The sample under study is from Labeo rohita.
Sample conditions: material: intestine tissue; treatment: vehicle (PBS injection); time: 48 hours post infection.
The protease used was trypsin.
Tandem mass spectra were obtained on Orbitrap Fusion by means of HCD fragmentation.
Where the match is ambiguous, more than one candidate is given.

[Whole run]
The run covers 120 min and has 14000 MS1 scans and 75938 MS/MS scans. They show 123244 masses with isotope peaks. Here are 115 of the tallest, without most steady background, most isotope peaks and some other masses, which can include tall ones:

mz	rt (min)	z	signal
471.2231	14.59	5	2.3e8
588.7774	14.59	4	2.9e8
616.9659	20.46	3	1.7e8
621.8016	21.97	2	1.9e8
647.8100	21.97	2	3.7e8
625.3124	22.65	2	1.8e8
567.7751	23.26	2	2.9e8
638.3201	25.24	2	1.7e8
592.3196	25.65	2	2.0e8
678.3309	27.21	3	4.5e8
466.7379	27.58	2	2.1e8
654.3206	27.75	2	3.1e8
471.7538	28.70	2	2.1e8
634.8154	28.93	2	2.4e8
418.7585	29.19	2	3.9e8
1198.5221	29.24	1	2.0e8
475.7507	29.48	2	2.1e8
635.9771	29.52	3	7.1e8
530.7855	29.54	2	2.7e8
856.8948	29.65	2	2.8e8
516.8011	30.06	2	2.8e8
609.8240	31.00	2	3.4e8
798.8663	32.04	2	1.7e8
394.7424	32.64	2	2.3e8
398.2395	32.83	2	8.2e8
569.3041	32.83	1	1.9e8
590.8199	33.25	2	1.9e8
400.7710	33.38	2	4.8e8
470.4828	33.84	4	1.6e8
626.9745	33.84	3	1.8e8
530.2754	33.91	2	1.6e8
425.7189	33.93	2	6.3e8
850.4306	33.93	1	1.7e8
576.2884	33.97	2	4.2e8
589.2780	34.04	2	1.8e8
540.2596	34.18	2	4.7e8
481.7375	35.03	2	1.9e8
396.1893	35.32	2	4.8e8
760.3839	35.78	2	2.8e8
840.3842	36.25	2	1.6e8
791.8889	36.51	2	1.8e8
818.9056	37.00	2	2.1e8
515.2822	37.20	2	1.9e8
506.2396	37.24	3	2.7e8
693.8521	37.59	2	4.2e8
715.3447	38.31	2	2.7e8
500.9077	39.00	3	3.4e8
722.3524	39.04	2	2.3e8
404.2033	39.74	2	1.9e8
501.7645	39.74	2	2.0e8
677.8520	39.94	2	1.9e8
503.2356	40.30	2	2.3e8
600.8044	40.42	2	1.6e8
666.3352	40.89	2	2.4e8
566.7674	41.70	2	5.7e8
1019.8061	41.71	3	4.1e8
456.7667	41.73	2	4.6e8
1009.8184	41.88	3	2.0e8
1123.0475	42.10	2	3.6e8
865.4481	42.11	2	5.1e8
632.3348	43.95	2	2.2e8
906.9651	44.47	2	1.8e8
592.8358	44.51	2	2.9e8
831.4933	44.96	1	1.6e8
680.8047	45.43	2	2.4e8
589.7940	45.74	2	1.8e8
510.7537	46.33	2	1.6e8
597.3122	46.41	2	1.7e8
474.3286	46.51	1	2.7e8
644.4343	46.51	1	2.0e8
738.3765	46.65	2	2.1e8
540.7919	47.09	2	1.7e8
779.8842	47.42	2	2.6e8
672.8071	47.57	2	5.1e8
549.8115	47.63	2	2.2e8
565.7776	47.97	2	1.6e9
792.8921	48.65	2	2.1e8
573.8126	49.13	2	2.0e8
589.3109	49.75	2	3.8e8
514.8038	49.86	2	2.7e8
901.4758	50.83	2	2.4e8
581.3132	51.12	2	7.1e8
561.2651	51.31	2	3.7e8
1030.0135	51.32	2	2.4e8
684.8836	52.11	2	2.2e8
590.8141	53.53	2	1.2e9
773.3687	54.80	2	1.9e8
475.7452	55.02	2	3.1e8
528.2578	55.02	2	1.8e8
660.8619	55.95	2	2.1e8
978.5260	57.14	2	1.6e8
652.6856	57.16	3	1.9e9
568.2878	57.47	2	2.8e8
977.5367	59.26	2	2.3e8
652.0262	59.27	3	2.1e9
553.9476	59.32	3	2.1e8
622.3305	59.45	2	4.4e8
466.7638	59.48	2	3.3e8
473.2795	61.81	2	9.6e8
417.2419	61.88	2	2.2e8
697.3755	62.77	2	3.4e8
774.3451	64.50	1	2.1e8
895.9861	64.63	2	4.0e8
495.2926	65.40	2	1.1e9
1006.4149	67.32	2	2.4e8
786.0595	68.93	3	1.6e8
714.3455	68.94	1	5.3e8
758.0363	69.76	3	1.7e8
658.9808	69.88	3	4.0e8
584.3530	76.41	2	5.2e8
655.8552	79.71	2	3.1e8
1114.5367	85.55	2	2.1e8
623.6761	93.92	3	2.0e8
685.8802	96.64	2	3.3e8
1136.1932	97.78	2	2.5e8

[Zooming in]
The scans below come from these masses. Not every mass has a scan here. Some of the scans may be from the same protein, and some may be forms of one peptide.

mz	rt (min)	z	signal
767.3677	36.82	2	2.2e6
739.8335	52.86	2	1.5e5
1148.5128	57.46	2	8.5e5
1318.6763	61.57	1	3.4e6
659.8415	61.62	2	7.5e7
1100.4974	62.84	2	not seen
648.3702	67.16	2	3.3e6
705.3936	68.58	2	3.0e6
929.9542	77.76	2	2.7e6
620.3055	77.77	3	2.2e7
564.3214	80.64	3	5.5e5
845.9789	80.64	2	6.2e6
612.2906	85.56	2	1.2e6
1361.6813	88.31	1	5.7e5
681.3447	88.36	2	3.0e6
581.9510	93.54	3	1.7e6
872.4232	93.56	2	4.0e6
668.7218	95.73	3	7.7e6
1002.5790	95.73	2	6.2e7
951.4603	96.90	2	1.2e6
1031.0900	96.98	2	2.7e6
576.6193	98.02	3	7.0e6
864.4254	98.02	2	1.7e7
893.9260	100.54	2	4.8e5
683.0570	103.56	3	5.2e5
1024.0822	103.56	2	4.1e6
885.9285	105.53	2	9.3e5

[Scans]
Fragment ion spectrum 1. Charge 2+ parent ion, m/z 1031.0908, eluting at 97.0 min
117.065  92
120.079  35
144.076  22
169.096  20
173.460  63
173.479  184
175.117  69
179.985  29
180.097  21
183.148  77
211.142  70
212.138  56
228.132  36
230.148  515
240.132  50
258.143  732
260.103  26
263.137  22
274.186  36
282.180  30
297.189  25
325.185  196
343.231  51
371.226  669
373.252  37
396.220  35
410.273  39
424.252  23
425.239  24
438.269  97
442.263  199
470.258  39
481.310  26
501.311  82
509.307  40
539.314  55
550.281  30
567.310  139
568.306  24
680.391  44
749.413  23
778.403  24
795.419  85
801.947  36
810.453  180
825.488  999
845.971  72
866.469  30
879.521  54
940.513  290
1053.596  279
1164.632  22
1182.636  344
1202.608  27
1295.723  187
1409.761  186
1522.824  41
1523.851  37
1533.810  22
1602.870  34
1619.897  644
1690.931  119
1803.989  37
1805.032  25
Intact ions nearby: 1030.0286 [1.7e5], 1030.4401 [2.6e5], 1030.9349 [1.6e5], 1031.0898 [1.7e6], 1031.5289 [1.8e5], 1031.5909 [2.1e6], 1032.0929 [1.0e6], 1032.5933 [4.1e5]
Sequence: [Carbamidomethyl]-SLLAPLNLEIDPNIQVVR
Confidence: 0.65
From: Keratin, type II cytoskeletal 8 (H4Q32_015947, A0ABQ8LGT7) (or a close relative), if the peptide is right
Matched peaks: y7 (825.488) | b2 (258.143) | b3 (371.226) | y14 (1619.897) | a2 (230.148) | y10 (1182.636) | y8 (940.513) | y9 (1053.596) | b4 (442.263) | int. PLN (325.185) | y11 (1295.723) | y12 (1409.761) | y14^2+ (810.453) | int. PLNLE (567.310) | y15 (1690.931) | int. PLNL (438.269) | a1 (117.065) | y4 (501.311) | int. PL-CO (183.148) | y15^2+ (845.971) | int. PL (211.142) | y1 (175.117) | b5 (539.314) | b8 (879.521) | a3 (343.231) | b2-H2O (240.132) | int. PLNLEI (680.391) | int. LNLE (470.258) | y3 (373.252) | int. LN (228.132) | y14-NH3^2+ (801.947) | y2 (274.186) | int. APLN (396.220) | y14-NH3 (1602.870) | int. LAP (282.180) | b4-H2O (424.252) | b7-NH3 (749.413) | y10-H2O (1164.632) | int. AP (169.096)

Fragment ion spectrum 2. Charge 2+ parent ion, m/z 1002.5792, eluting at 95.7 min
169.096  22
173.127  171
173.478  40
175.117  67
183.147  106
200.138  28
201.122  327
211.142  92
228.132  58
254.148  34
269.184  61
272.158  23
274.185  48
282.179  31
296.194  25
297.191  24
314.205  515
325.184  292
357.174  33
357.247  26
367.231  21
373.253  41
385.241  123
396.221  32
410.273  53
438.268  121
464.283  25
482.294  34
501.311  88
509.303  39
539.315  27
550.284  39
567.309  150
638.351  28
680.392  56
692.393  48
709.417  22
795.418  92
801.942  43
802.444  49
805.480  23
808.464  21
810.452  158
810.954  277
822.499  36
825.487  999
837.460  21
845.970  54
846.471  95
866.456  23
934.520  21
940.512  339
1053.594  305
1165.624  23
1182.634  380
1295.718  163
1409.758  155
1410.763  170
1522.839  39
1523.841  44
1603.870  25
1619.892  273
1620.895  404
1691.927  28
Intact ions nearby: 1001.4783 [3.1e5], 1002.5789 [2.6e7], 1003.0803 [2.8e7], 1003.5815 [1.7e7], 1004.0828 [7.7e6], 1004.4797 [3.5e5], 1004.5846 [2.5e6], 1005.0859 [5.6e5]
Sequence: SLLAPLNLEIDPNIQVVR
Confidence: 0.99
From: Keratin, type II cytoskeletal 8 (H4Q32_015947, A0ABQ8LGT7) (or a close relative)
Matched peaks: y7 (825.487) | b3 (314.205) | y14 13C (1620.895) | y10 (1182.634) | y8 (940.512) | b2 (201.122) | y9 (1053.594) | int. PLN (325.184) | y14^2+ 13C (810.954) | y14 (1619.892) | a2 (173.127) | y12 13C (1410.763) | y11 (1295.718) | y14^2+ (810.452) | y12 (1409.758) | int. PLNLE (567.309) | b4 (385.241) | int. PLNL (438.268) | int. PL-CO (183.147) | y15^2+ 13C (846.471) | int. PL (211.142) | y4 (501.311) | y1 (175.117) | int. LN (228.132) | int. PLNLEI (680.392) | y15^2+ (845.970) | y14-NH3^2+ 13C (802.444) | y2 (274.185) | b7-NH3 (692.393) | y13 13C (1523.841) | y14-NH3^2+ (801.942) | y3 (373.253) | y13 (1522.839) | b8 (822.499) | b5 (482.294) | int. NLE (357.174) | int. APLN (396.221) | int. LAP (282.179) | int. LN-CO (200.138) | a4 (357.247) | b5-H2O (464.283) | b3-H2O (296.194) | b8-NH3 (805.480) | b7 (709.417) | int. AP (169.096) | y15-NH3^2+ (837.460) | b9-NH3 (934.520) | y7-NH3 (808.464) | b4-H2O (367.231)

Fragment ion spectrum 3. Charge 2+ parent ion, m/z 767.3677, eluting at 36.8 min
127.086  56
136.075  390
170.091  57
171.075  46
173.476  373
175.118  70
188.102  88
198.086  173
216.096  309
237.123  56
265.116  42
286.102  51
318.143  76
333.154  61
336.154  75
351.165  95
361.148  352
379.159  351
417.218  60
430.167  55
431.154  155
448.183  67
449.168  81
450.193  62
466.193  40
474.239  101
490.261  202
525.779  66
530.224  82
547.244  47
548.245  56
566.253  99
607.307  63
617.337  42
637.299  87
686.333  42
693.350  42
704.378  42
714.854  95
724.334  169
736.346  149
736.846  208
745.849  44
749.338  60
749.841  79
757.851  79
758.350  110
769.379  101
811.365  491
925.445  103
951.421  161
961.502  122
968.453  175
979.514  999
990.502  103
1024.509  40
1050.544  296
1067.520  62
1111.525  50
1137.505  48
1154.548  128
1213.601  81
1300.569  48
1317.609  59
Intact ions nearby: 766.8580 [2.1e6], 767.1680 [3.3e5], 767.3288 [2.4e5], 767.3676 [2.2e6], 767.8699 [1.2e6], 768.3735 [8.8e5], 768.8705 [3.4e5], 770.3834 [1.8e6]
Sequence: QSYSVRSSYGGANR via the M+2 peak
Confidence: 0.99
From: Keratin, type II cytoskeletal 8 (H4Q32_015947, A0ABQ8LGT7) (or a close relative)
Matched peaks: y8 (811.365) | immonium Y (136.075) | b3-H2O (361.148) | b3 (379.159) | b2 (216.096) | b2-H2O (198.086) | y7 (724.334) | precursor-NH3^2+ 13C (758.350) | y5 (474.239) | a3 (351.165) | a2 (188.102) | y6 (637.299) | b4-NH3 (449.168) | precursor-NH3^2+ (757.851) | y1 (175.118) | b4-H2O (448.183) | y4 (417.218) | b5-H2O 13C (548.245) | b5-H2O (547.244) | b4 (466.193)

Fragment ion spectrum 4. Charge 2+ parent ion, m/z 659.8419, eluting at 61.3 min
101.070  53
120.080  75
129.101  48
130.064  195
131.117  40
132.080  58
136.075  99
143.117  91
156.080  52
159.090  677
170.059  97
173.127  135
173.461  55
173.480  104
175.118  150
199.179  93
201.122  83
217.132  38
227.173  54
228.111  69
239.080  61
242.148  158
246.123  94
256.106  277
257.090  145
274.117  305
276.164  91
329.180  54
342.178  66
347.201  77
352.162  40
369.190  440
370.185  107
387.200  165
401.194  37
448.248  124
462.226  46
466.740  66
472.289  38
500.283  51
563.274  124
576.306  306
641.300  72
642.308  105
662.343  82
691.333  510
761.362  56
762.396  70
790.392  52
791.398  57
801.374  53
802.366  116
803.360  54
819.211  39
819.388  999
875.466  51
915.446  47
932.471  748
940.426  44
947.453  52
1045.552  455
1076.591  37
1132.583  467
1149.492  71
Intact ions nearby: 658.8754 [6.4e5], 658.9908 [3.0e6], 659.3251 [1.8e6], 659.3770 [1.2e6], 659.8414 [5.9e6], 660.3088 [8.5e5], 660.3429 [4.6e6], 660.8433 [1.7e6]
Sequence: WSLLQDQTATR
Confidence: 0.99
From: Keratin, type II cytoskeletal 8 (H4Q32_015947, A0ABQ8LGT7) (or a close relative)
Matched peaks: y7 (819.388) | y8 (932.471) | immonium W (159.090) | y6 (691.333) | y10 (1132.583) | y9 (1045.552) | b3-H2O (369.190) | y5 (576.306) | b2 (274.117) | b2-H2O (256.106) | b3 (387.200) | int. LQ (242.148) | y1 (175.118) | int. SL-CO (173.127) | y4 (448.248) | y7-NH3 (802.366) | a2 (246.123) | int. LL-CO (199.179) | y2 (276.164) | int. SL (201.122) | y3 (347.201) | y8^2+ (466.740) | int. LL (227.173) | immonium Q (101.070) | y7-H2O (801.374) | b4 (500.283) | y8-NH3 (915.446) | a4 (472.289) | y7-H2O^2+ (401.194)
Probable second peptide in the scan: FGGEHIPNSPFQVTATDR, 3+, precursor 658.32. Ions: y4 (462.226) | y5 (563.274) | b6 (641.300) | y6 (662.343)

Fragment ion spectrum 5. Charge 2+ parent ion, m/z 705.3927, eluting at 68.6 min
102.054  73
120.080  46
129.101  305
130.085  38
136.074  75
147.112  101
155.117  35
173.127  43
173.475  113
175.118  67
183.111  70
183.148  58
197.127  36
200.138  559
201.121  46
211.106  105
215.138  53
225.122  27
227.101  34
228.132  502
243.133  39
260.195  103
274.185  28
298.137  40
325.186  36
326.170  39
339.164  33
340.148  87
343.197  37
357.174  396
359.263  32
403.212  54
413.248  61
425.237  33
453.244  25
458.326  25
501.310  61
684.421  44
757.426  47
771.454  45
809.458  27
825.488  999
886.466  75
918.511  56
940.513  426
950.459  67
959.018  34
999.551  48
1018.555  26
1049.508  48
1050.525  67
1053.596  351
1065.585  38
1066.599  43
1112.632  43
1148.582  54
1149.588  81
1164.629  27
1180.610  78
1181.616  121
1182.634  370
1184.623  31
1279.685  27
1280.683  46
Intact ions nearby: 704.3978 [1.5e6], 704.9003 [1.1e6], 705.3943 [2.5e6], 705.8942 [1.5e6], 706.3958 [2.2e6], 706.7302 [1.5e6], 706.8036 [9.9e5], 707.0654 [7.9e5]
Against scan 2, the neutral mass is about 594.37 Da lighter. Recurring here: that scan's y1, y2, y4, y7, y8, y9 and y10. Moved by the same mass: scan 2's b8 to 228.132 (b2 here).
Sequence: NLEIDPNIQVVR
Confidence: 0.99
From: Keratin, type II cytoskeletal 8 (H4Q32_015947, A0ABQ8LGT7) (or a close relative)
Matched peaks: y7 (825.488) | a2 (200.138) | b2 (228.132) | y8 (940.513) | b3 (357.174) | y10 (1182.634) | y9 (1053.596) | b2-NH3 (211.106) | b3-NH3 (340.148) | immonium E (102.054) | y1 (175.118) | y7^2+ (413.248) | y4 (501.310) | int. LE-CO (215.138) | int. IDP (326.170) | int. LE (243.133) | int. PNI (325.186) | b3-H2O (339.164) | y2 (274.185) | int. LE-H2O (225.122) | y10-H2O (1164.629) | int. PNIQ (453.244)

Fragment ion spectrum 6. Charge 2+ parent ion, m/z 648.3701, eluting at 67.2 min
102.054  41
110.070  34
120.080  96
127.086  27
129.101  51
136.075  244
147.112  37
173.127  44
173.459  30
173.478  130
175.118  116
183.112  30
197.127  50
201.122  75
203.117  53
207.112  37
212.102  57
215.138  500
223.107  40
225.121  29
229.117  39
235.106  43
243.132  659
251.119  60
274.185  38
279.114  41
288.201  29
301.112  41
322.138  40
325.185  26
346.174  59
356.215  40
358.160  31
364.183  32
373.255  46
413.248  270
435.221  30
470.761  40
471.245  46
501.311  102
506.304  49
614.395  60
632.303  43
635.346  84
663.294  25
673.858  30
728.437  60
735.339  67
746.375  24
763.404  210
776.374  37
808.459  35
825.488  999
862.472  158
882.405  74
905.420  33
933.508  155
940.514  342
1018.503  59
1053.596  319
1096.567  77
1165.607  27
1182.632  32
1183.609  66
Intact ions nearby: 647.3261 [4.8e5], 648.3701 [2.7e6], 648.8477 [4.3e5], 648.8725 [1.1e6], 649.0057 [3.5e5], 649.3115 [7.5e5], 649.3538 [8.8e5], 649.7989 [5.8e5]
Compared with scan 5, this peptide measures about 114.05 Da lighter. Shared peaks include that scan's y1, y2, y4, y7, y7^2+, y8, y9 and y10. Shifted by that mass: scan 5's b3 to 243.132 (b2 here).
Sequence: LEIDPNIQVVR
Confidence: 0.99
From: Keratin, type II cytoskeletal 8 (H4Q32_015947, A0ABQ8LGT7) (or a close relative)
Matched peaks: y7 (825.488) | b2 (243.132) | a2 (215.138) | y8 (940.514) | y9 (1053.596) | y7^2+ (413.248) | y1 (175.118) | y4 (501.311) | int. ID-CO (201.122) | y5 (614.395) | y6 (728.437) | int. PN (212.102) | y3 (373.255) | b4 (471.245) | immonium E (102.054) | b3 (356.215) | y8^2+ (470.761) | int. ID (229.117) | y2 (274.185) | y7-NH3 (808.459) | y10 (1182.632) | int. EID (358.160) | b2-H2O (225.121) | y10-NH3 (1165.607) | int. PNI (325.185)

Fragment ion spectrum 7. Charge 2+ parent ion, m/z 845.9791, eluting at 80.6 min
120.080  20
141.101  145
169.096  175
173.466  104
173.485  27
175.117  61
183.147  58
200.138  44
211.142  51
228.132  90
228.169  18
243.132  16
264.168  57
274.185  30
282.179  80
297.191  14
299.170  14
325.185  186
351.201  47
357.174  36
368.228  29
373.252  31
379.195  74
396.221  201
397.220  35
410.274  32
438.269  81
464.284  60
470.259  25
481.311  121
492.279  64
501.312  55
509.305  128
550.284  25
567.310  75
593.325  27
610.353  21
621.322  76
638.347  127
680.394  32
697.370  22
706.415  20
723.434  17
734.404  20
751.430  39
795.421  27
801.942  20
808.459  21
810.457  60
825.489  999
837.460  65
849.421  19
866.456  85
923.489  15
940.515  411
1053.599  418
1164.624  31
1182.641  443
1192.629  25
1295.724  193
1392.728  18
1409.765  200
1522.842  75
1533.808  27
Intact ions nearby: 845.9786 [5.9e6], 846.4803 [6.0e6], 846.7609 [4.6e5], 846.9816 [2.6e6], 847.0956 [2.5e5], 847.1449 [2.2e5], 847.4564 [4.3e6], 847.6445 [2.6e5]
Against scan 5, the neutral mass is about 281.17 Da heavier. Shared peaks include that scan's y1, y2, y4, y7, y8, y9 and y10. Moved by the same mass: scan 5's b2 to 509.305 (b5 here), b3 to 638.347 (b6 here).
Sequence: APLNLEIDPNIQVVR
Confidence: 0.99
From: Keratin, type II cytoskeletal 8 (H4Q32_015947, A0ABQ8LGT7) (or a close relative)
Matched peaks: y7 (825.489) | y10 (1182.641) | y9 (1053.599) | y8 (940.515) | b4 (396.221) | y12 (1409.765) | y11 (1295.724) | int. PLN (325.185) | b2 (169.096) | a2 (141.101) | b5 (509.305) | b6 (638.347) | a5 (481.311) | int. LN (228.132) | b8 (866.456) | int. PLNL (438.269) | b3 (282.179) | b6-NH3 (621.322) | y13 (1522.842) | int. PLNLE (567.310) | b4-NH3 (379.195) | precursor-NH3^2+ (837.460) | b5-NH3 (492.279) | y1 (175.117) | y14^2+ (810.457) | int. PL-CO (183.147) | b3-H2O (264.168) | y4 (501.312) | int. PL (211.142) | int. LN-CO (200.138) | b7 (751.430) | int. NLE (357.174) | int. PLNLEI (680.394) | y3 (373.252) | y10-H2O (1164.624) | y2 (274.185) | a4 (368.228) | int. LNLE (470.259) | y7-NH3 (808.459) | a6 (610.353) | b7-NH3 (734.404) | y14-NH3^2+ (801.942) | y12-NH3 (1392.728) | a7 (723.434) | int. LE (243.132) | y8-NH3 (923.489)

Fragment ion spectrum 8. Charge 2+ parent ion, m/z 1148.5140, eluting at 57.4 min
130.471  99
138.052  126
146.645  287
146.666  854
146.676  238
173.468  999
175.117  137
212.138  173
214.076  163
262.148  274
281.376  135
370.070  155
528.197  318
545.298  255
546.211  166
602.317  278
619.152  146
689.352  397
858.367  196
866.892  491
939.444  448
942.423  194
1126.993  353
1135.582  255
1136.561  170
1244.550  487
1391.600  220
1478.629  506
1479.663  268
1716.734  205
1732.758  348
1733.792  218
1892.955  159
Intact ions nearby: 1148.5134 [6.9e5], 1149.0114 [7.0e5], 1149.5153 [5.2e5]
Sequence: SSSSGSAPRSFSSMSYSGPSVSR via the M+1 peak
Confidence: 0.90
From: Keratin, type II cytoskeletal 8 (H4Q32_015947, A0ABQ8LGT7) (or a close relative)
Matched peaks: y14 (1478.629) | y12 (1244.550) | y9 (939.444) | y7 (689.352) | y6 (602.317) | y2 (262.148) | y5 (545.298) | y13 (1391.600) | b7-H2O (546.211) | y1 (175.117)

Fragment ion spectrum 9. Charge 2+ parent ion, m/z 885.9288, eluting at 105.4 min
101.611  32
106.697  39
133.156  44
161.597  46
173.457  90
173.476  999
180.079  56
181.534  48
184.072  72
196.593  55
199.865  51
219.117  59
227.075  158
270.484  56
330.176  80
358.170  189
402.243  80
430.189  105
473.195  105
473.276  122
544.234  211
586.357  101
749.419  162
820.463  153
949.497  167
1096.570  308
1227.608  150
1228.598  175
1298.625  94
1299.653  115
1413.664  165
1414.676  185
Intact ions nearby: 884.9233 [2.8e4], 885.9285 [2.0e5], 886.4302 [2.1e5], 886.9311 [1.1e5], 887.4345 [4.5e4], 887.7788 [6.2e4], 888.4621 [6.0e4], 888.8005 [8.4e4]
Sequence: [Carbamyl]-SNIDAMFEAYIANLR
Confidence: 0.90
From: Keratin, type II cytoskeletal 8 (H4Q32_015947, A0ABQ8LGT7) (or a close relative)
Matched peaks: y9 (1096.570) | b5 (544.234) | b3 (358.170) | y12 13C (1414.676) | y8 (949.497) | y12 (1413.664) | y6 (749.419) | b2-H2O (227.075) | y7 (820.463) | y10 (1227.608) | y4 (473.276) | b4 (473.195) | y5 (586.357) | y11 (1298.625) | a3 (330.176) | y3 (402.243)

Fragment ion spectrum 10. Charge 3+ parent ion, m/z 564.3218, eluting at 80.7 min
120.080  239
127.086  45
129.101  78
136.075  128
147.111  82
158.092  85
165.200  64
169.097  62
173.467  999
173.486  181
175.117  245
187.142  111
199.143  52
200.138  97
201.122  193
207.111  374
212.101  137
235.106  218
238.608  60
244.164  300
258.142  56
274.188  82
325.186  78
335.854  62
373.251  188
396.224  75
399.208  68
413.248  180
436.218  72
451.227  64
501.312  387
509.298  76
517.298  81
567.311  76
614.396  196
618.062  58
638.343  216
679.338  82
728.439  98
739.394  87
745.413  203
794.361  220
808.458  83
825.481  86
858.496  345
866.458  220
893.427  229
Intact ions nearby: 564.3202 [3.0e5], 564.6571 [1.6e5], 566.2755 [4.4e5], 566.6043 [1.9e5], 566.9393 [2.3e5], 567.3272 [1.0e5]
Same neutral mass as scan 7, at another charge and at about the same time. Recurring here: that scan's b4, b6, b8, y1, y2, y3, y4 and y7.
Sequence: APLNLEIDPNIQVVR
Confidence: 0.99
From: Keratin, type II cytoskeletal 8 (H4Q32_015947, A0ABQ8LGT7) (or a close relative)
Matched peaks: y4 (501.312) | y1 (175.117) | b8 (866.458) | b6 (638.343) | y5 (614.396) | y3 (373.251) | y7^2+ (413.248) | y6 (728.439) | y7 (825.481) | y1-NH3 (158.092) | y7-NH3 (808.458) | y2 (274.188) | int. PLN (325.186) | int. PLNLE (567.311) | b4 (396.224) | b2 (169.097)

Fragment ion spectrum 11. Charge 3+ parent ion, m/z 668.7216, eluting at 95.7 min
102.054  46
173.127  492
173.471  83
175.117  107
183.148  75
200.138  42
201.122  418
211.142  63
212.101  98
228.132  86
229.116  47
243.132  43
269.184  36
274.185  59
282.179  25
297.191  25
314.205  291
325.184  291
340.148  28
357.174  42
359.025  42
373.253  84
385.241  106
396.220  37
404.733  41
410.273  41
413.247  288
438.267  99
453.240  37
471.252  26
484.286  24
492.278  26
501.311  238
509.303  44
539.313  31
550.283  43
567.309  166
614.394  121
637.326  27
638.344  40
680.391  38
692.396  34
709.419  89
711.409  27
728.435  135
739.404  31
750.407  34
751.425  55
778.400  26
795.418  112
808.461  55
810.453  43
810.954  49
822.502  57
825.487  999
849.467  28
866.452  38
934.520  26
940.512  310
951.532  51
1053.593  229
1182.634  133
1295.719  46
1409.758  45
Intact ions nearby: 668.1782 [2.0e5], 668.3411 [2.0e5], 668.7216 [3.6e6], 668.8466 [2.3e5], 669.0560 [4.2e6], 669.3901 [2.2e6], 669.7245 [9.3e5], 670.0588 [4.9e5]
The same neutral mass as scan 2, in a different charge state and at about the same time. Recurring here: scan 2's y4, y7, y8, y9, y10, y11, y12 and y14^2+.
Sequence: SLLAPLNLEIDPNIQVVR
Confidence: 0.99
From: Keratin, type II cytoskeletal 8 (H4Q32_015947, A0ABQ8LGT7) (or a close relative)
Matched peaks: y7 (825.487) | a2 (173.127) | b2 (201.122) | y8 (940.512) | int. PLN (325.184) | b3 (314.205) | y7^2+ (413.247) | y4 (501.311) | y9 (1053.593) | int. PLNLE (567.309) | y6 (728.435) | y10 (1182.634) | y5 (614.394) | y1 (175.117) | b4 (385.241) | int. PLNL (438.267) | int. PN (212.101) | b7 (709.419) | int. LN (228.132) | y3 (373.253) | int. PL-CO (183.148) | int. PL (211.142) | y2 (274.185) | b8 (822.502) | y7-NH3 (808.461) | y14^2+ 13C (810.954) | int. ID (229.116) | immonium E (102.054) | y11 (1295.719) | y12 (1409.758) | y14^2+ (810.453) | int. LE (243.132) | int. LN-CO (200.138) | int. NLE (357.174) | y7-NH3^2+ (404.733) | int. PLNLEI (680.391) | int. APLN (396.220) | int. PNIQ (453.240) | b7-NH3 (692.396) | y6-NH3 (711.409) | b9-NH3 (934.520) | int. LAP (282.179) | y4-NH3 (484.286)

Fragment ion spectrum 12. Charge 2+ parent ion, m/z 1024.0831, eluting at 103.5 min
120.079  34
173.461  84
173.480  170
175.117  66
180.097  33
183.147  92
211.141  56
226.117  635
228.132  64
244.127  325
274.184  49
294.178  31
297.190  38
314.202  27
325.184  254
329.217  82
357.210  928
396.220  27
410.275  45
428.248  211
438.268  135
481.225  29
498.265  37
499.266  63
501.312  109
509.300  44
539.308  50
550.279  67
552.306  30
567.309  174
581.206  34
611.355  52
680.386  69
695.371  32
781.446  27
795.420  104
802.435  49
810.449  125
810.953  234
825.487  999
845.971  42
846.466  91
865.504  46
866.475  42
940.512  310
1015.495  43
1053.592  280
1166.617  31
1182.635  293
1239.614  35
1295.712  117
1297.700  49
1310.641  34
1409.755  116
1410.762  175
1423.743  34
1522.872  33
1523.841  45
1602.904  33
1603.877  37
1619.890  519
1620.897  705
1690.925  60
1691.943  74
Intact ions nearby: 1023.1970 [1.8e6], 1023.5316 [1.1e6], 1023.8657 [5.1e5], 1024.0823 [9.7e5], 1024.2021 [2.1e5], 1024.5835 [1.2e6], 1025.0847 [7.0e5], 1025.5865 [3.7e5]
Against scan 2, the neutral mass is about 43.01 Da heavier. Shared peaks include that scan's y8, y9, y10, y11, y12, y14, y14^2+ and y15^2+. Shifted by that mass: that scan's b2 to 244.127, b3 to 357.210, b4 to 428.248, b8 to 865.504.
Sequence: [Carbamyl]-SLLAPLNLEIDPNIQVVR
Confidence: 0.90
From: Keratin, type II cytoskeletal 8 (H4Q32_015947, A0ABQ8LGT7) (or a close relative)
Matched peaks: y7 (825.487) | b3 (357.210) | y14 13C (1620.897) | b2-H2O (226.117) | y14 (1619.890) | b2 (244.127) | y8 (940.512) | y10 (1182.635) | y9 (1053.592) | int. PLN (325.184) | y14^2+ 13C (810.953) | b4 (428.248) | y12 13C (1410.762) | int. PLNLE (567.309) | int. PLNL (438.268) | y14^2+ (810.449) | y11 (1295.712) | y12 (1409.755) | y4 (501.312) | int. PL-CO (183.147) | a3 (329.217) | int. PLNLEI (680.386) | y1 (175.117) | int. LN (228.132) | y15 (1690.925) | int. PL (211.141) | y2 (274.184) | b8 (865.504) | y15^2+ (845.971) | int. PNIQV (552.306) | int. APLN (396.220)

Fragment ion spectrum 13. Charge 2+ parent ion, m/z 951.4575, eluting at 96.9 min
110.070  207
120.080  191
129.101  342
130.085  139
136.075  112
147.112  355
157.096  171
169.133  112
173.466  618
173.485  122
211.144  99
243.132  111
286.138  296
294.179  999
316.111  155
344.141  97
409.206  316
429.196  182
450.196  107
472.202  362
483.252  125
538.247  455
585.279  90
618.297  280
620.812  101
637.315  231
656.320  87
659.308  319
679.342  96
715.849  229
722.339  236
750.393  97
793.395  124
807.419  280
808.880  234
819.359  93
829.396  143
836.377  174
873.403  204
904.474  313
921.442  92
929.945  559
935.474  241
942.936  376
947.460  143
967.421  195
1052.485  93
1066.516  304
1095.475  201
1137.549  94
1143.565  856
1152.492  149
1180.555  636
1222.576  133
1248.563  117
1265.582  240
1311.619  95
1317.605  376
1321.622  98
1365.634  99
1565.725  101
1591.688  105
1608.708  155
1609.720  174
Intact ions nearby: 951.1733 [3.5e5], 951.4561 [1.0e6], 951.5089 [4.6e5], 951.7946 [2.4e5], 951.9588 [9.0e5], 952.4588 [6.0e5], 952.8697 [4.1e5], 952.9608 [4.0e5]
Sequence: [Carbamyl]-LEADLHNMQGLVEDFK
Confidence: 0.85
From: Keratin, type II cytoskeletal 8 (H4Q32_015947, A0ABQ8LGT7) (or a close relative)
Matched peaks: y2 (294.179) | y10 (1180.555) | y4 (538.247) | precursor-NH3^2+ (942.936) | y11 (1317.605) | b4 (472.202) | y1 (147.112) | a1 (129.101) | y11^2+ (659.308) | y3 (409.206) | y9 (1066.516) | b2 (286.138) | y7 (807.419) | y8 (935.474) | b11 (1265.582) | b6 (722.339) | y14^2+ (808.880) | y5 (637.315) | y12^2+ (715.849) | immonium H (110.070) | y15^2+ (873.403) | b9 (1095.475) | b8 (967.421) | immonium F (120.080) | int. EADL (429.196) | b7 (836.377) | b14 13C (1609.720) | b1 (157.096) | int. EAD (316.111) | b14 (1608.708) | b10 (1152.492) | y1-NH3 (130.085) | b11-NH3 (1248.563) | b14-NH3 (1591.688) | int. VED (344.141) | y6 (750.393) | b7-NH3 (819.359) | b5 (585.279)

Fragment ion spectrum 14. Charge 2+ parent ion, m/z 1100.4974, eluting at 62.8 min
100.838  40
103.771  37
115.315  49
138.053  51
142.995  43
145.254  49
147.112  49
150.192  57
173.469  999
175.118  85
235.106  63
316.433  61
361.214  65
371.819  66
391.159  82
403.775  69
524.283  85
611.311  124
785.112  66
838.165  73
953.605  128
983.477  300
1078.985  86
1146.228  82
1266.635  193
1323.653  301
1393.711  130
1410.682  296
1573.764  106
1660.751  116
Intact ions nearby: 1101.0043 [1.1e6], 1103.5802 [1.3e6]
Sequence: SFSSMSYSGPSVSR[Deamidated]QSYSVR
Confidence: 0.90
From: Keratin, type II cytoskeletal 8 (H4Q32_015947, A0ABQ8LGT7) (or a close relative)
Matched peaks: y12 (1323.653) | y8 (983.477) | y13 (1410.682) | y11 (1266.635) | y5 (611.311) | y14 (1573.764) | y4 (524.283) | y1 (175.118) | b4-H2O (391.159) | y3 (361.214) | b2 (235.106)

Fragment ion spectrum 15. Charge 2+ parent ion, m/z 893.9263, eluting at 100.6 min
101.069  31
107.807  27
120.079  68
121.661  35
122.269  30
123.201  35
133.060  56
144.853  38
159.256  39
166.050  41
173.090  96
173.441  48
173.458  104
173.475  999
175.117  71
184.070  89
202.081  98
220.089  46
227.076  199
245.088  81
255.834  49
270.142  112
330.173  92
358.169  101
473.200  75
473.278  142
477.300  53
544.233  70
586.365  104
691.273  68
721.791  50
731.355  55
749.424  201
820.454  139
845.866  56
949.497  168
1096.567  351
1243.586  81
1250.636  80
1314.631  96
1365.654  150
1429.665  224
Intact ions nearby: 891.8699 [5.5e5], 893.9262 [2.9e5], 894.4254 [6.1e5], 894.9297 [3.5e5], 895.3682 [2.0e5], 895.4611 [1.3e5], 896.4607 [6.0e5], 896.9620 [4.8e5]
Relative to scan 9, the neutral mass is about 15.99 Da heavier. Recurring here: that scan's b4, b5, y4, y5, y6, y7, y8 and y9. Moved by the same mass: that scan's y10 to 1243.586, y11 to 1314.631, y12 to 1429.665.
Sequence: [Carbamyl]-SNIDAM[Oxidation]FEAYIANLR
Confidence: 0.85
From: Keratin, type II cytoskeletal 8 (H4Q32_015947, A0ABQ8LGT7) (or a close relative)
Matched peaks: y9 (1096.567) | y12 (1429.665) | y6 (749.424) | b2-H2O (227.076) | y8 (949.497) | y4 (473.278) | y7 (820.454) | y5 (586.365) | b3 (358.169) | y11 (1314.631) | a3 (330.173) | b2 (245.088) | y10 (1243.586) | y11-CH4SO (1250.636) | b4 (473.200) | y1 (175.117) | b5 (544.233) | immonium F (120.079) | b6 (691.273)

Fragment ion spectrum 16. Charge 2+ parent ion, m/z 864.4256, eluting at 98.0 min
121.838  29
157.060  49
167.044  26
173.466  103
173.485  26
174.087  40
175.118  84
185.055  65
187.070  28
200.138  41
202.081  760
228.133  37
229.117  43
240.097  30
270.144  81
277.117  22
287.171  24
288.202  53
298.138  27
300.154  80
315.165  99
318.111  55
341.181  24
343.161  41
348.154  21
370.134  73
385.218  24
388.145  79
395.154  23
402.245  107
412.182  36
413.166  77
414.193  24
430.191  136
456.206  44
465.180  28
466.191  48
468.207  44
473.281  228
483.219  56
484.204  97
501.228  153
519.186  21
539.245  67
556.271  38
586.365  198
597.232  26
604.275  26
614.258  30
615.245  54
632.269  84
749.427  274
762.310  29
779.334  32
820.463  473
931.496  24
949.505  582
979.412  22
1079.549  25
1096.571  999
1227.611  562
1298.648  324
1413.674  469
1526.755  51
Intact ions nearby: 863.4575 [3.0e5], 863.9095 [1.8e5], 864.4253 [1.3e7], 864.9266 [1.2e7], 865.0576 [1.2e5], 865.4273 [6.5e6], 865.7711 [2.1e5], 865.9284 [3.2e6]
Compared with scan 9, this peptide measures about 43.01 Da lighter. Recurring here: that scan's y5, y6, y7, y8, y9, y10, y11 and y12. Shifted by that mass: scan 9's b3 to 315.165, b4 to 430.191, b5 to 501.228.
Sequence: SNIDAMFEAYIANLR
Confidence: 0.99
From: Keratin, type II cytoskeletal 8 (H4Q32_015947, A0ABQ8LGT7) (or a close relative)
Matched peaks: y9 (1096.571) | b2 (202.081) | y8 (949.505) | y10 (1227.611) | y7 (820.463) | y12 (1413.674) | y11 (1298.648) | y6 (749.427) | y4 (473.281) | y5 (586.365) | b5 (501.228) | b4 (430.191) | y3 (402.245) | b3 (315.165) | b5-NH3 (484.204) | y1 (175.118) | b6 (632.269) | int. IDA (300.154) | b4-NH3 (413.166) | b2-NH3 (185.055) | b5-H2O (483.219) | int. DAM (318.111) | b6-NH3 (615.245) | y2 (288.202) | y13 (1526.755) | int. ID (229.117) | int. NID (343.161) | int. NI-CO (200.138) | a2 (174.087) | int. NI (228.133) | b4-H2O (412.182) | b7 (779.334) | b6-H2O (614.258) | b7-NH3 (762.310) | int. DAMF (465.180) | int. DA (187.070) | b3-NH3 (298.138) | a6 (604.275) | y9-NH3 (1079.549) | a3 (287.171) | y8-H2O (931.496) | int. NIDA (414.193) | y3-NH3 (385.218) | int. FE (277.117) | b9 (979.412) | int. FEA (348.154)

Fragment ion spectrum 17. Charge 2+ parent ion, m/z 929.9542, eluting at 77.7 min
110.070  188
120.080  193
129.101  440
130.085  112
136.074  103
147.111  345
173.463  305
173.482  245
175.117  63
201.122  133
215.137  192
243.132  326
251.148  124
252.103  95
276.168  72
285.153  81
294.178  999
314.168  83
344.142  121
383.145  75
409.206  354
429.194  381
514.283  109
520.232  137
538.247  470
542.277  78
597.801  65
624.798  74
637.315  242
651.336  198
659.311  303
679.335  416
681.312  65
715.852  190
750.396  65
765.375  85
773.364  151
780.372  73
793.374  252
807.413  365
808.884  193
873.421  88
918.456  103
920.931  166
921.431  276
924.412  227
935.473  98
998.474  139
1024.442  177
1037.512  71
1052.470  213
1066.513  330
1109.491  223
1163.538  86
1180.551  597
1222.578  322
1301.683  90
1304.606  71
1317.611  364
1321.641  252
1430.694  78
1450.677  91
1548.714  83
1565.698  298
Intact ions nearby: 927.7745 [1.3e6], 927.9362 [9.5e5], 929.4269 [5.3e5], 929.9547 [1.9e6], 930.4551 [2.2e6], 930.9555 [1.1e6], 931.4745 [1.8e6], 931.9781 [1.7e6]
Against scan 13, this peptide measures about 43.01 Da lighter. Recurring here: that scan's y7, y8, y9, y10, y11, y11^2+, y12^2+ and y14^2+. Moved by the same mass: scan 13's b2 to 243.132, b4 to 429.194, b5 to 542.277, b6 to 679.335, b7 to 793.374.
Sequence: LEADLHNMQGLVEDFK
Confidence: 0.99
From: Keratin, type II cytoskeletal 8 (H4Q32_015947, A0ABQ8LGT7) (or a close relative)
Matched peaks: y2 (294.178) | y10 (1180.551) | y4 (538.247) | y1-H2O (129.101) | b6 (679.335) | b4 (429.194) | y7 (807.413) | y11 (1317.611) | y3 (409.206) | y1 (147.111) | y9 (1066.513) | b2 (243.132) | b11 (1222.578) | y11^2+ (659.311) | b14 (1565.698) | precursor-NH3^2+ (921.431) | b7 (793.374) | b12 (1321.641) | y5 (637.315) | b8 (924.412) | b10 (1109.491) | b9 (1052.470) | a6 (651.336) | y14^2+ (808.884) | immonium F (120.080) | a2 (215.137) | y12^2+ (715.852) | immonium H (110.070) | precursor-H2O^2+ (920.931) | y13^2+ (773.364) | y4-H2O (520.232) | int. LH (251.148) | int. VED (344.142) | y1-NH3 (130.085) | a5 (514.283) | y8-NH3 (918.456) | y8 (935.473) | b13 (1450.677) | y10-NH3 (1163.538) | b3 (314.168) | b5 (542.277) | y12 (1430.694) | int. HNM (383.145) | y2-H2O (276.168) | b12-NH3 (1304.606) | y6 (750.396)

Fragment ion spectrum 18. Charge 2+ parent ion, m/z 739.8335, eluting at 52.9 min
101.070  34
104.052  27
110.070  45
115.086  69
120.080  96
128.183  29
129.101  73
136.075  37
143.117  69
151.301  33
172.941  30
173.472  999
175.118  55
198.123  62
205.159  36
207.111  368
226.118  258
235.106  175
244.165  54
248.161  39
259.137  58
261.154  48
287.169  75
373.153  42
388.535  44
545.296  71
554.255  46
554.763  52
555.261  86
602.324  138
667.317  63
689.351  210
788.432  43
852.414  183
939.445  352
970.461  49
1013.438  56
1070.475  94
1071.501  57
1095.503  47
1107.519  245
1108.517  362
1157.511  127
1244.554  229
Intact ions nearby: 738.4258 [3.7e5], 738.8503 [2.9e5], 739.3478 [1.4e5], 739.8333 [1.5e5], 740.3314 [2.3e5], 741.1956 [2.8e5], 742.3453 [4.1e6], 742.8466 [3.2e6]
Relative to scan 14, this peptide measures about 721.33 Da lighter. Recurring here: scan 14's b2 and y1. Shifted by that mass: scan 14's y11 to 545.296 (y5 here), y12 to 602.324 (y6 here), y13 to 689.351 (y7 here).
Sequence: SFSSMSYSGPSVSR
Confidence: 0.99
From: Keratin, type II cytoskeletal 8 (H4Q32_015947, A0ABQ8LGT7) (or a close relative)
Matched peaks: a2 (207.111) | y9 (939.445) | y12 (1244.554) | y7 (689.351) | y8 (852.414) | b2 (235.106) | y6 (602.324) | y11 (1157.511) | immonium F (120.080) | y10 (1070.475) | y5 (545.296) | y1 (175.118) | immonium Y (136.075) | immonium M (104.052)

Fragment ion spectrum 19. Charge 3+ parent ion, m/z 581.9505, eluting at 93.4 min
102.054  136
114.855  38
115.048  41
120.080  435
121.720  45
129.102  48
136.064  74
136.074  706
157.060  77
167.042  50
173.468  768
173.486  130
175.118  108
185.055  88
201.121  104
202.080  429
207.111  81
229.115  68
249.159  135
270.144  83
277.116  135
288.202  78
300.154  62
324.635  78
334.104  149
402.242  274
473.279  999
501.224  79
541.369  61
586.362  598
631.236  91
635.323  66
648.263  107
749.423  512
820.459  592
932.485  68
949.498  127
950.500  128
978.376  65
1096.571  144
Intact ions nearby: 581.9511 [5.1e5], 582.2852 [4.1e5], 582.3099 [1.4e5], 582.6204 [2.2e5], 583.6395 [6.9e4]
Against scan 16, this peptide measures about 15.99 Da heavier. The peaks in common include scan 16's y2, y3, y4, y5, y6, y7, y8 and y9. Moved by the same mass: that scan's b6 to 648.263.
Sequence: SNIDAM[Oxidation]FEAYIANLR
Confidence: 0.99
From: Keratin, type II cytoskeletal 8 (H4Q32_015947, A0ABQ8LGT7) (or a close relative)
Matched peaks: y4 (473.279) | immonium Y (136.074) | y5 (586.362) | y7 (820.459) | y6 (749.423) | immonium F (120.080) | b2 (202.080) | y3 (402.242) | int. DAM[Oxidation] (334.104) | y9 (1096.571) | immonium E (102.054) | int. FE (277.116) | y8 13C (950.500) | y8 (949.498) | y1 (175.118) | b6 (648.263) | int. ID-CO (201.121) | b6-NH3 (631.236) | b2-NH3 (185.055) | b5 (501.224) | y2 (288.202) | int. ID (229.115) | y8-NH3 (932.485) | b9-NH3 (978.376) | int. IDA (300.154)

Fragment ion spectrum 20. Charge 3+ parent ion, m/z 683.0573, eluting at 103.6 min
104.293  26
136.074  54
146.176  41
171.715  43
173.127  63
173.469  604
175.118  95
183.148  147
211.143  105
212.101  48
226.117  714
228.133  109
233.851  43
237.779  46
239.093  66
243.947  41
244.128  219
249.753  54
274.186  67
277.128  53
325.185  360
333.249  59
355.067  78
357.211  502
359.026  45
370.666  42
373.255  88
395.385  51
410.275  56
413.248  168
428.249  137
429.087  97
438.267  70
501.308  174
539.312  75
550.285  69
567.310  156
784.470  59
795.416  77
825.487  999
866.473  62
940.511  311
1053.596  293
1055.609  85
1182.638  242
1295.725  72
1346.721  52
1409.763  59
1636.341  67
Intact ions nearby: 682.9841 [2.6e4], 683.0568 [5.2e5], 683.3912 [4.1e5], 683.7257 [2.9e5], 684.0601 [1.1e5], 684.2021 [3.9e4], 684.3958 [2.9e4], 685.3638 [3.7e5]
The same neutral mass as scan 12, at another charge and at about the same time. Shared peaks include scan 12's y2, y4, y7, y8, y9, y10, y11 and y12.
Sequence: [Carbamyl]-SLLAPLNLEIDPNIQVVR
Confidence: 0.90
From: Keratin, type II cytoskeletal 8 (H4Q32_015947, A0ABQ8LGT7) (or a close relative)
Matched peaks: y7 (825.487) | b2-H2O (226.117) | b3 (357.211) | int. PLN (325.185) | y8 (940.511) | y9 (1053.596) | y10 (1182.638) | b2 (244.128) | y4 (501.308) | y7^2+ (413.248) | int. PLNLE (567.310) | int. PL-CO (183.148) | b4 (428.249) | int. LN (228.133) | int. PL (211.143) | y1 (175.118) | y3 (373.255) | y11 (1295.725) | int. PLNL (438.267) | y2 (274.186) | y12 (1409.763) | int. PN (212.101)

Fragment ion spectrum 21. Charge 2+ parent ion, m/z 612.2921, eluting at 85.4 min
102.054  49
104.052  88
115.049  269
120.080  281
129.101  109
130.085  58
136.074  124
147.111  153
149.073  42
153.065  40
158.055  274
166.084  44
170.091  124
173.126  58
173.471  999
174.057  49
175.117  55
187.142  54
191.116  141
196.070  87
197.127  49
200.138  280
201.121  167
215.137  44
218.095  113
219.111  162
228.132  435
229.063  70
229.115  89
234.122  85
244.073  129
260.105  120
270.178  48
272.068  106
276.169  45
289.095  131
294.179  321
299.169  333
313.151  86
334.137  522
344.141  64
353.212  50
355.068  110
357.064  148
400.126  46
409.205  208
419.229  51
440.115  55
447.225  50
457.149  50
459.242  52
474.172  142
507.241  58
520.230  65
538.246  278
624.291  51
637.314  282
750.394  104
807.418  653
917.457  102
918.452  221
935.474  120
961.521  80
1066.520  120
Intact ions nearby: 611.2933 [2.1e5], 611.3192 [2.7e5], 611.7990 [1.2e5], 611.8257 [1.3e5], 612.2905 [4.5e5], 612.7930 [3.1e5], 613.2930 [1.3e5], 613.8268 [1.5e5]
Relative to scan 13, the neutral mass is about 678.33 Da lighter. The peaks in common include scan 13's y2, y3, y4, y5, y6, y7, y8 and y9. Shifted by that mass: that scan's b8 to 289.095 (b2 here), b10 to 474.172 (b4 here).
Sequence: [Carbamyl]-NMQGLVEDFK
Confidence: 0.80
From: Keratin, type II cytoskeletal 8 (H4Q32_015947, A0ABQ8LGT7) (or a close relative), if the peptide is right
Matched peaks: y7 (807.418) | int. QGL (299.169) | y2 (294.179) | y5 (637.314) | immonium F (120.080) | y4 (538.246) | b1 (158.055) | y8-NH3 (918.452) | y3 (409.205) | int. VE-CO (201.121) | y1 (147.111) | b4 (474.172) | b2 (289.095) | y9 (1066.520) | int. MQ (260.105) | y8 (935.474) | y1-H2O (129.101) | b2-NH3 (272.068) | y6 (750.394) | y8-H2O (917.457) | int. VE (229.115) | immonium M (104.052) | y4-H2O (520.230) | int. VED (344.141) | y1-NH3 (130.085) | b4-NH3 (457.149) | immonium E (102.054) | int. GLV (270.178) | b3-NH3 (400.126) | y2-H2O (276.169)

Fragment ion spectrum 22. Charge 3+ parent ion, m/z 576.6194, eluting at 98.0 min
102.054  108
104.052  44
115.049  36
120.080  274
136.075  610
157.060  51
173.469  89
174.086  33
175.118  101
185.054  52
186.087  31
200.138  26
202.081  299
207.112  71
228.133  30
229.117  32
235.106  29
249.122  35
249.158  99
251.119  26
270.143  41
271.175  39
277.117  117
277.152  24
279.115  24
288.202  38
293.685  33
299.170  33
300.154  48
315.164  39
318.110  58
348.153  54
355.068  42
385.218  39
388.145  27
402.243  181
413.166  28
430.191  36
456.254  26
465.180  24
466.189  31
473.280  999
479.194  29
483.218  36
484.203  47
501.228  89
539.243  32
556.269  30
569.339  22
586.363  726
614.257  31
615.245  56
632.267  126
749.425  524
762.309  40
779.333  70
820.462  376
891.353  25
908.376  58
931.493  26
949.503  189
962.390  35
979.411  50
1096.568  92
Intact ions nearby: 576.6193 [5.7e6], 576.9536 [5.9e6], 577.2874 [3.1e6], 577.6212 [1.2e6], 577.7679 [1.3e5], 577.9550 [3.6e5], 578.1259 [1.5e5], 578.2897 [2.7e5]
The same neutral mass as scan 16, in a different charge state and at about the same time. Recurring here: scan 16's y2, y3, y4, y5, y6, y7, y8 and y9.
Sequence: SNIDAMFEAYIANLR
Confidence: 0.99
From: Keratin, type II cytoskeletal 8 (H4Q32_015947, A0ABQ8LGT7) (or a close relative)
Matched peaks: y4 (473.280) | y5 (586.363) | immonium Y (136.075) | y6 (749.425) | y7 (820.462) | b2 (202.081) | immonium F (120.080) | y8 (949.503) | y3 (402.243) | b6 (632.267) | int. FE (277.117) | immonium E (102.054) | y1 (175.118) | int. YI-CO (249.158) | y9 (1096.568) | b5 (501.228) | int. AY-CO (207.112) | b7 (779.333) | b8 (908.376) | int. DAM (318.110) | b6-NH3 (615.245) | int. FEA (348.153) | b2-NH3 (185.054) | b9 (979.411) | int. IDA (300.154) | b5-NH3 (484.203) | immonium M (104.052) | b7-NH3 (762.309) | b3 (315.164) | y3-NH3 (385.218) | y2-NH3 (271.175) | y2 (288.202) | b5-H2O (483.218) | b4 (430.191) | b9-NH3 (962.390) | int. FE-CO (249.122) | int. IAN (299.170) | y5^2+ (293.685) | a2 (174.086) | int. ID (229.117) | int. AN (186.087) | b6-H2O (614.257) | int. NI (228.133) | int. AY (235.106) | int. AMFE (479.194) | b4-NH3 (413.166) | y8-H2O (931.493) | int. MF-CO (251.119) | int. NI-CO (200.138) | y4-NH3 (456.254) | b8-NH3 (891.353) | int. MF (279.115) | int. YI (277.152) | int. DAMF (465.180) | y5-NH3 (569.339)

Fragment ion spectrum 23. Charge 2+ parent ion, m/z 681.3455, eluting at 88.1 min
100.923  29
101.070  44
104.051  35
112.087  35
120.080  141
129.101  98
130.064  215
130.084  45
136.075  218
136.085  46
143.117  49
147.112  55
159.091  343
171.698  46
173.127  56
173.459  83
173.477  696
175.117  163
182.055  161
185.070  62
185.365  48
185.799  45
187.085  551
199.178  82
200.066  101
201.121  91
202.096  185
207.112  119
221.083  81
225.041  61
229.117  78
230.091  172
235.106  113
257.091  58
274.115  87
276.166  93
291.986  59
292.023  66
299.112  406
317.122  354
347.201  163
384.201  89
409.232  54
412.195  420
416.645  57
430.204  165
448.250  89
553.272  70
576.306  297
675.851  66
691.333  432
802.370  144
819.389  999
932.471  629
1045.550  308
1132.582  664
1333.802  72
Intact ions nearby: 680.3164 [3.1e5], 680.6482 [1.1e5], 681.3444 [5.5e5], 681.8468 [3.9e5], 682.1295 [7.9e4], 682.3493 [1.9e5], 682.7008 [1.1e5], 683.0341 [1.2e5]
Relative to scan 4, the neutral mass is about 43.01 Da heavier. The peaks in common include scan 4's y3, y4, y5, y6, y7, y8, y9 and y10. Shifted by that mass: scan 4's b2 to 317.122, b3 to 430.204.
Sequence: [Carbamyl]-WSLLQDQTATR
Confidence: 0.90
From: Keratin, type II cytoskeletal 8 (H4Q32_015947, A0ABQ8LGT7) (or a close relative)
Matched peaks: y7 (819.389) | y10 (1132.582) | y8 (932.471) | y6 (691.333) | b3-H2O (412.195) | b2-H2O (299.112) | b2 (317.122) | immonium W (159.091) | y9 (1045.550) | y5 (576.306) | a1 (202.096) | b1 (230.091) | b3 (430.204) | y3 (347.201) | y1 (175.117) | y7-NH3 (802.370) | y2 (276.166) | int. SL (201.121) | y4 (448.250) | int. SL-CO (173.127) | immonium Q (101.070) | immonium R-NH3 (112.087)

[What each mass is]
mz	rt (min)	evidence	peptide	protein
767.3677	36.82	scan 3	QSYSVRSSYGGANR via the M+2 peak	Keratin, type II cytoskeletal 8 (A0ABQ8LGT7) (or a close relative)
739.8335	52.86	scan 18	SFSSMSYSGPSVSR	Keratin, type II cytoskeletal 8 (A0ABQ8LGT7) (or a close relative)
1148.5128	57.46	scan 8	SSSSGSAPRSFSSMSYSGPSVSR via the M+1 peak	Keratin, type II cytoskeletal 8 (A0ABQ8LGT7) (or a close relative)
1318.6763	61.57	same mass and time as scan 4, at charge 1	WSLLQDQTATR	Keratin, type II cytoskeletal 8 (A0ABQ8LGT7) (or a close relative)
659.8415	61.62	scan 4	WSLLQDQTATR	Keratin, type II cytoskeletal 8 (A0ABQ8LGT7) (or a close relative)
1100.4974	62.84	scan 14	SFSSMSYSGPSVSR[Deamidated]QSYSVR	Keratin, type II cytoskeletal 8 (A0ABQ8LGT7) (or a close relative)
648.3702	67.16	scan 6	LEIDPNIQVVR	Keratin, type II cytoskeletal 8 (A0ABQ8LGT7) (or a close relative)
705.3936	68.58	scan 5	NLEIDPNIQVVR	Keratin, type II cytoskeletal 8 (A0ABQ8LGT7) (or a close relative)
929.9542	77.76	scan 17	LEADLHNMQGLVEDFK	Keratin, type II cytoskeletal 8 (A0ABQ8LGT7) (or a close relative)
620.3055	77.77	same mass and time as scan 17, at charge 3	LEADLHNMQGLVEDFK	Keratin, type II cytoskeletal 8 (A0ABQ8LGT7) (or a close relative)
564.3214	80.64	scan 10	APLNLEIDPNIQVVR	Keratin, type II cytoskeletal 8 (A0ABQ8LGT7) (or a close relative)
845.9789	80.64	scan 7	APLNLEIDPNIQVVR	Keratin, type II cytoskeletal 8 (A0ABQ8LGT7) (or a close relative)
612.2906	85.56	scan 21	[Carbamyl]-NMQGLVEDFK (uncertain)	Keratin, type II cytoskeletal 8 (A0ABQ8LGT7) (or a close relative), if the peptide is right
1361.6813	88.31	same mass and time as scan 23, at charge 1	[Carbamyl]-WSLLQDQTATR	Keratin, type II cytoskeletal 8 (A0ABQ8LGT7) (or a close relative)
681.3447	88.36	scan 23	[Carbamyl]-WSLLQDQTATR	Keratin, type II cytoskeletal 8 (A0ABQ8LGT7) (or a close relative)
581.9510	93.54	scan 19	SNIDAM[Oxidation]FEAYIANLR	Keratin, type II cytoskeletal 8 (A0ABQ8LGT7) (or a close relative)
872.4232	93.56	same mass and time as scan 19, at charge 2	SNIDAM[Oxidation]FEAYIANLR	Keratin, type II cytoskeletal 8 (A0ABQ8LGT7) (or a close relative)
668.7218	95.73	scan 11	SLLAPLNLEIDPNIQVVR	Keratin, type II cytoskeletal 8 (A0ABQ8LGT7) (or a close relative)
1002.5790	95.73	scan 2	SLLAPLNLEIDPNIQVVR	Keratin, type II cytoskeletal 8 (A0ABQ8LGT7) (or a close relative)
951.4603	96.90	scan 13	[Carbamyl]-LEADLHNMQGLVEDFK	Keratin, type II cytoskeletal 8 (A0ABQ8LGT7) (or a close relative)
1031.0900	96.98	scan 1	[Carbamidomethyl]-SLLAPLNLEIDPNIQVVR (uncertain)	Keratin, type II cytoskeletal 8 (A0ABQ8LGT7) (or a close relative), if the peptide is right
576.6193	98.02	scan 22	SNIDAMFEAYIANLR	Keratin, type II cytoskeletal 8 (A0ABQ8LGT7) (or a close relative)
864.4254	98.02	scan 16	SNIDAMFEAYIANLR	Keratin, type II cytoskeletal 8 (A0ABQ8LGT7) (or a close relative)
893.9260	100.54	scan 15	[Carbamyl]-SNIDAM[Oxidation]FEAYIANLR	Keratin, type II cytoskeletal 8 (A0ABQ8LGT7) (or a close relative)
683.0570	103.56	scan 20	[Carbamyl]-SLLAPLNLEIDPNIQVVR	Keratin, type II cytoskeletal 8 (A0ABQ8LGT7) (or a close relative)
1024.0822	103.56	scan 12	[Carbamyl]-SLLAPLNLEIDPNIQVVR	Keratin, type II cytoskeletal 8 (A0ABQ8LGT7) (or a close relative)
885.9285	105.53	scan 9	[Carbamyl]-SNIDAMFEAYIANLR	Keratin, type II cytoskeletal 8 (A0ABQ8LGT7) (or a close relative)

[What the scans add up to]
- Scans 2, 3, 4, 5, 6, 7, 8, 9, 10, 11, 12, 13, 14, 15, 16, 17, 18, 19, 20, 22 and 23: 11 peptides of Keratin, type II cytoskeletal 8 (H4Q32_015947, A0ABQ8LGT7). These scans cover residues 70-106, 150-167, 202-227 and 240-255 of its 587 residues. Scans 1 and 21 may belong here too.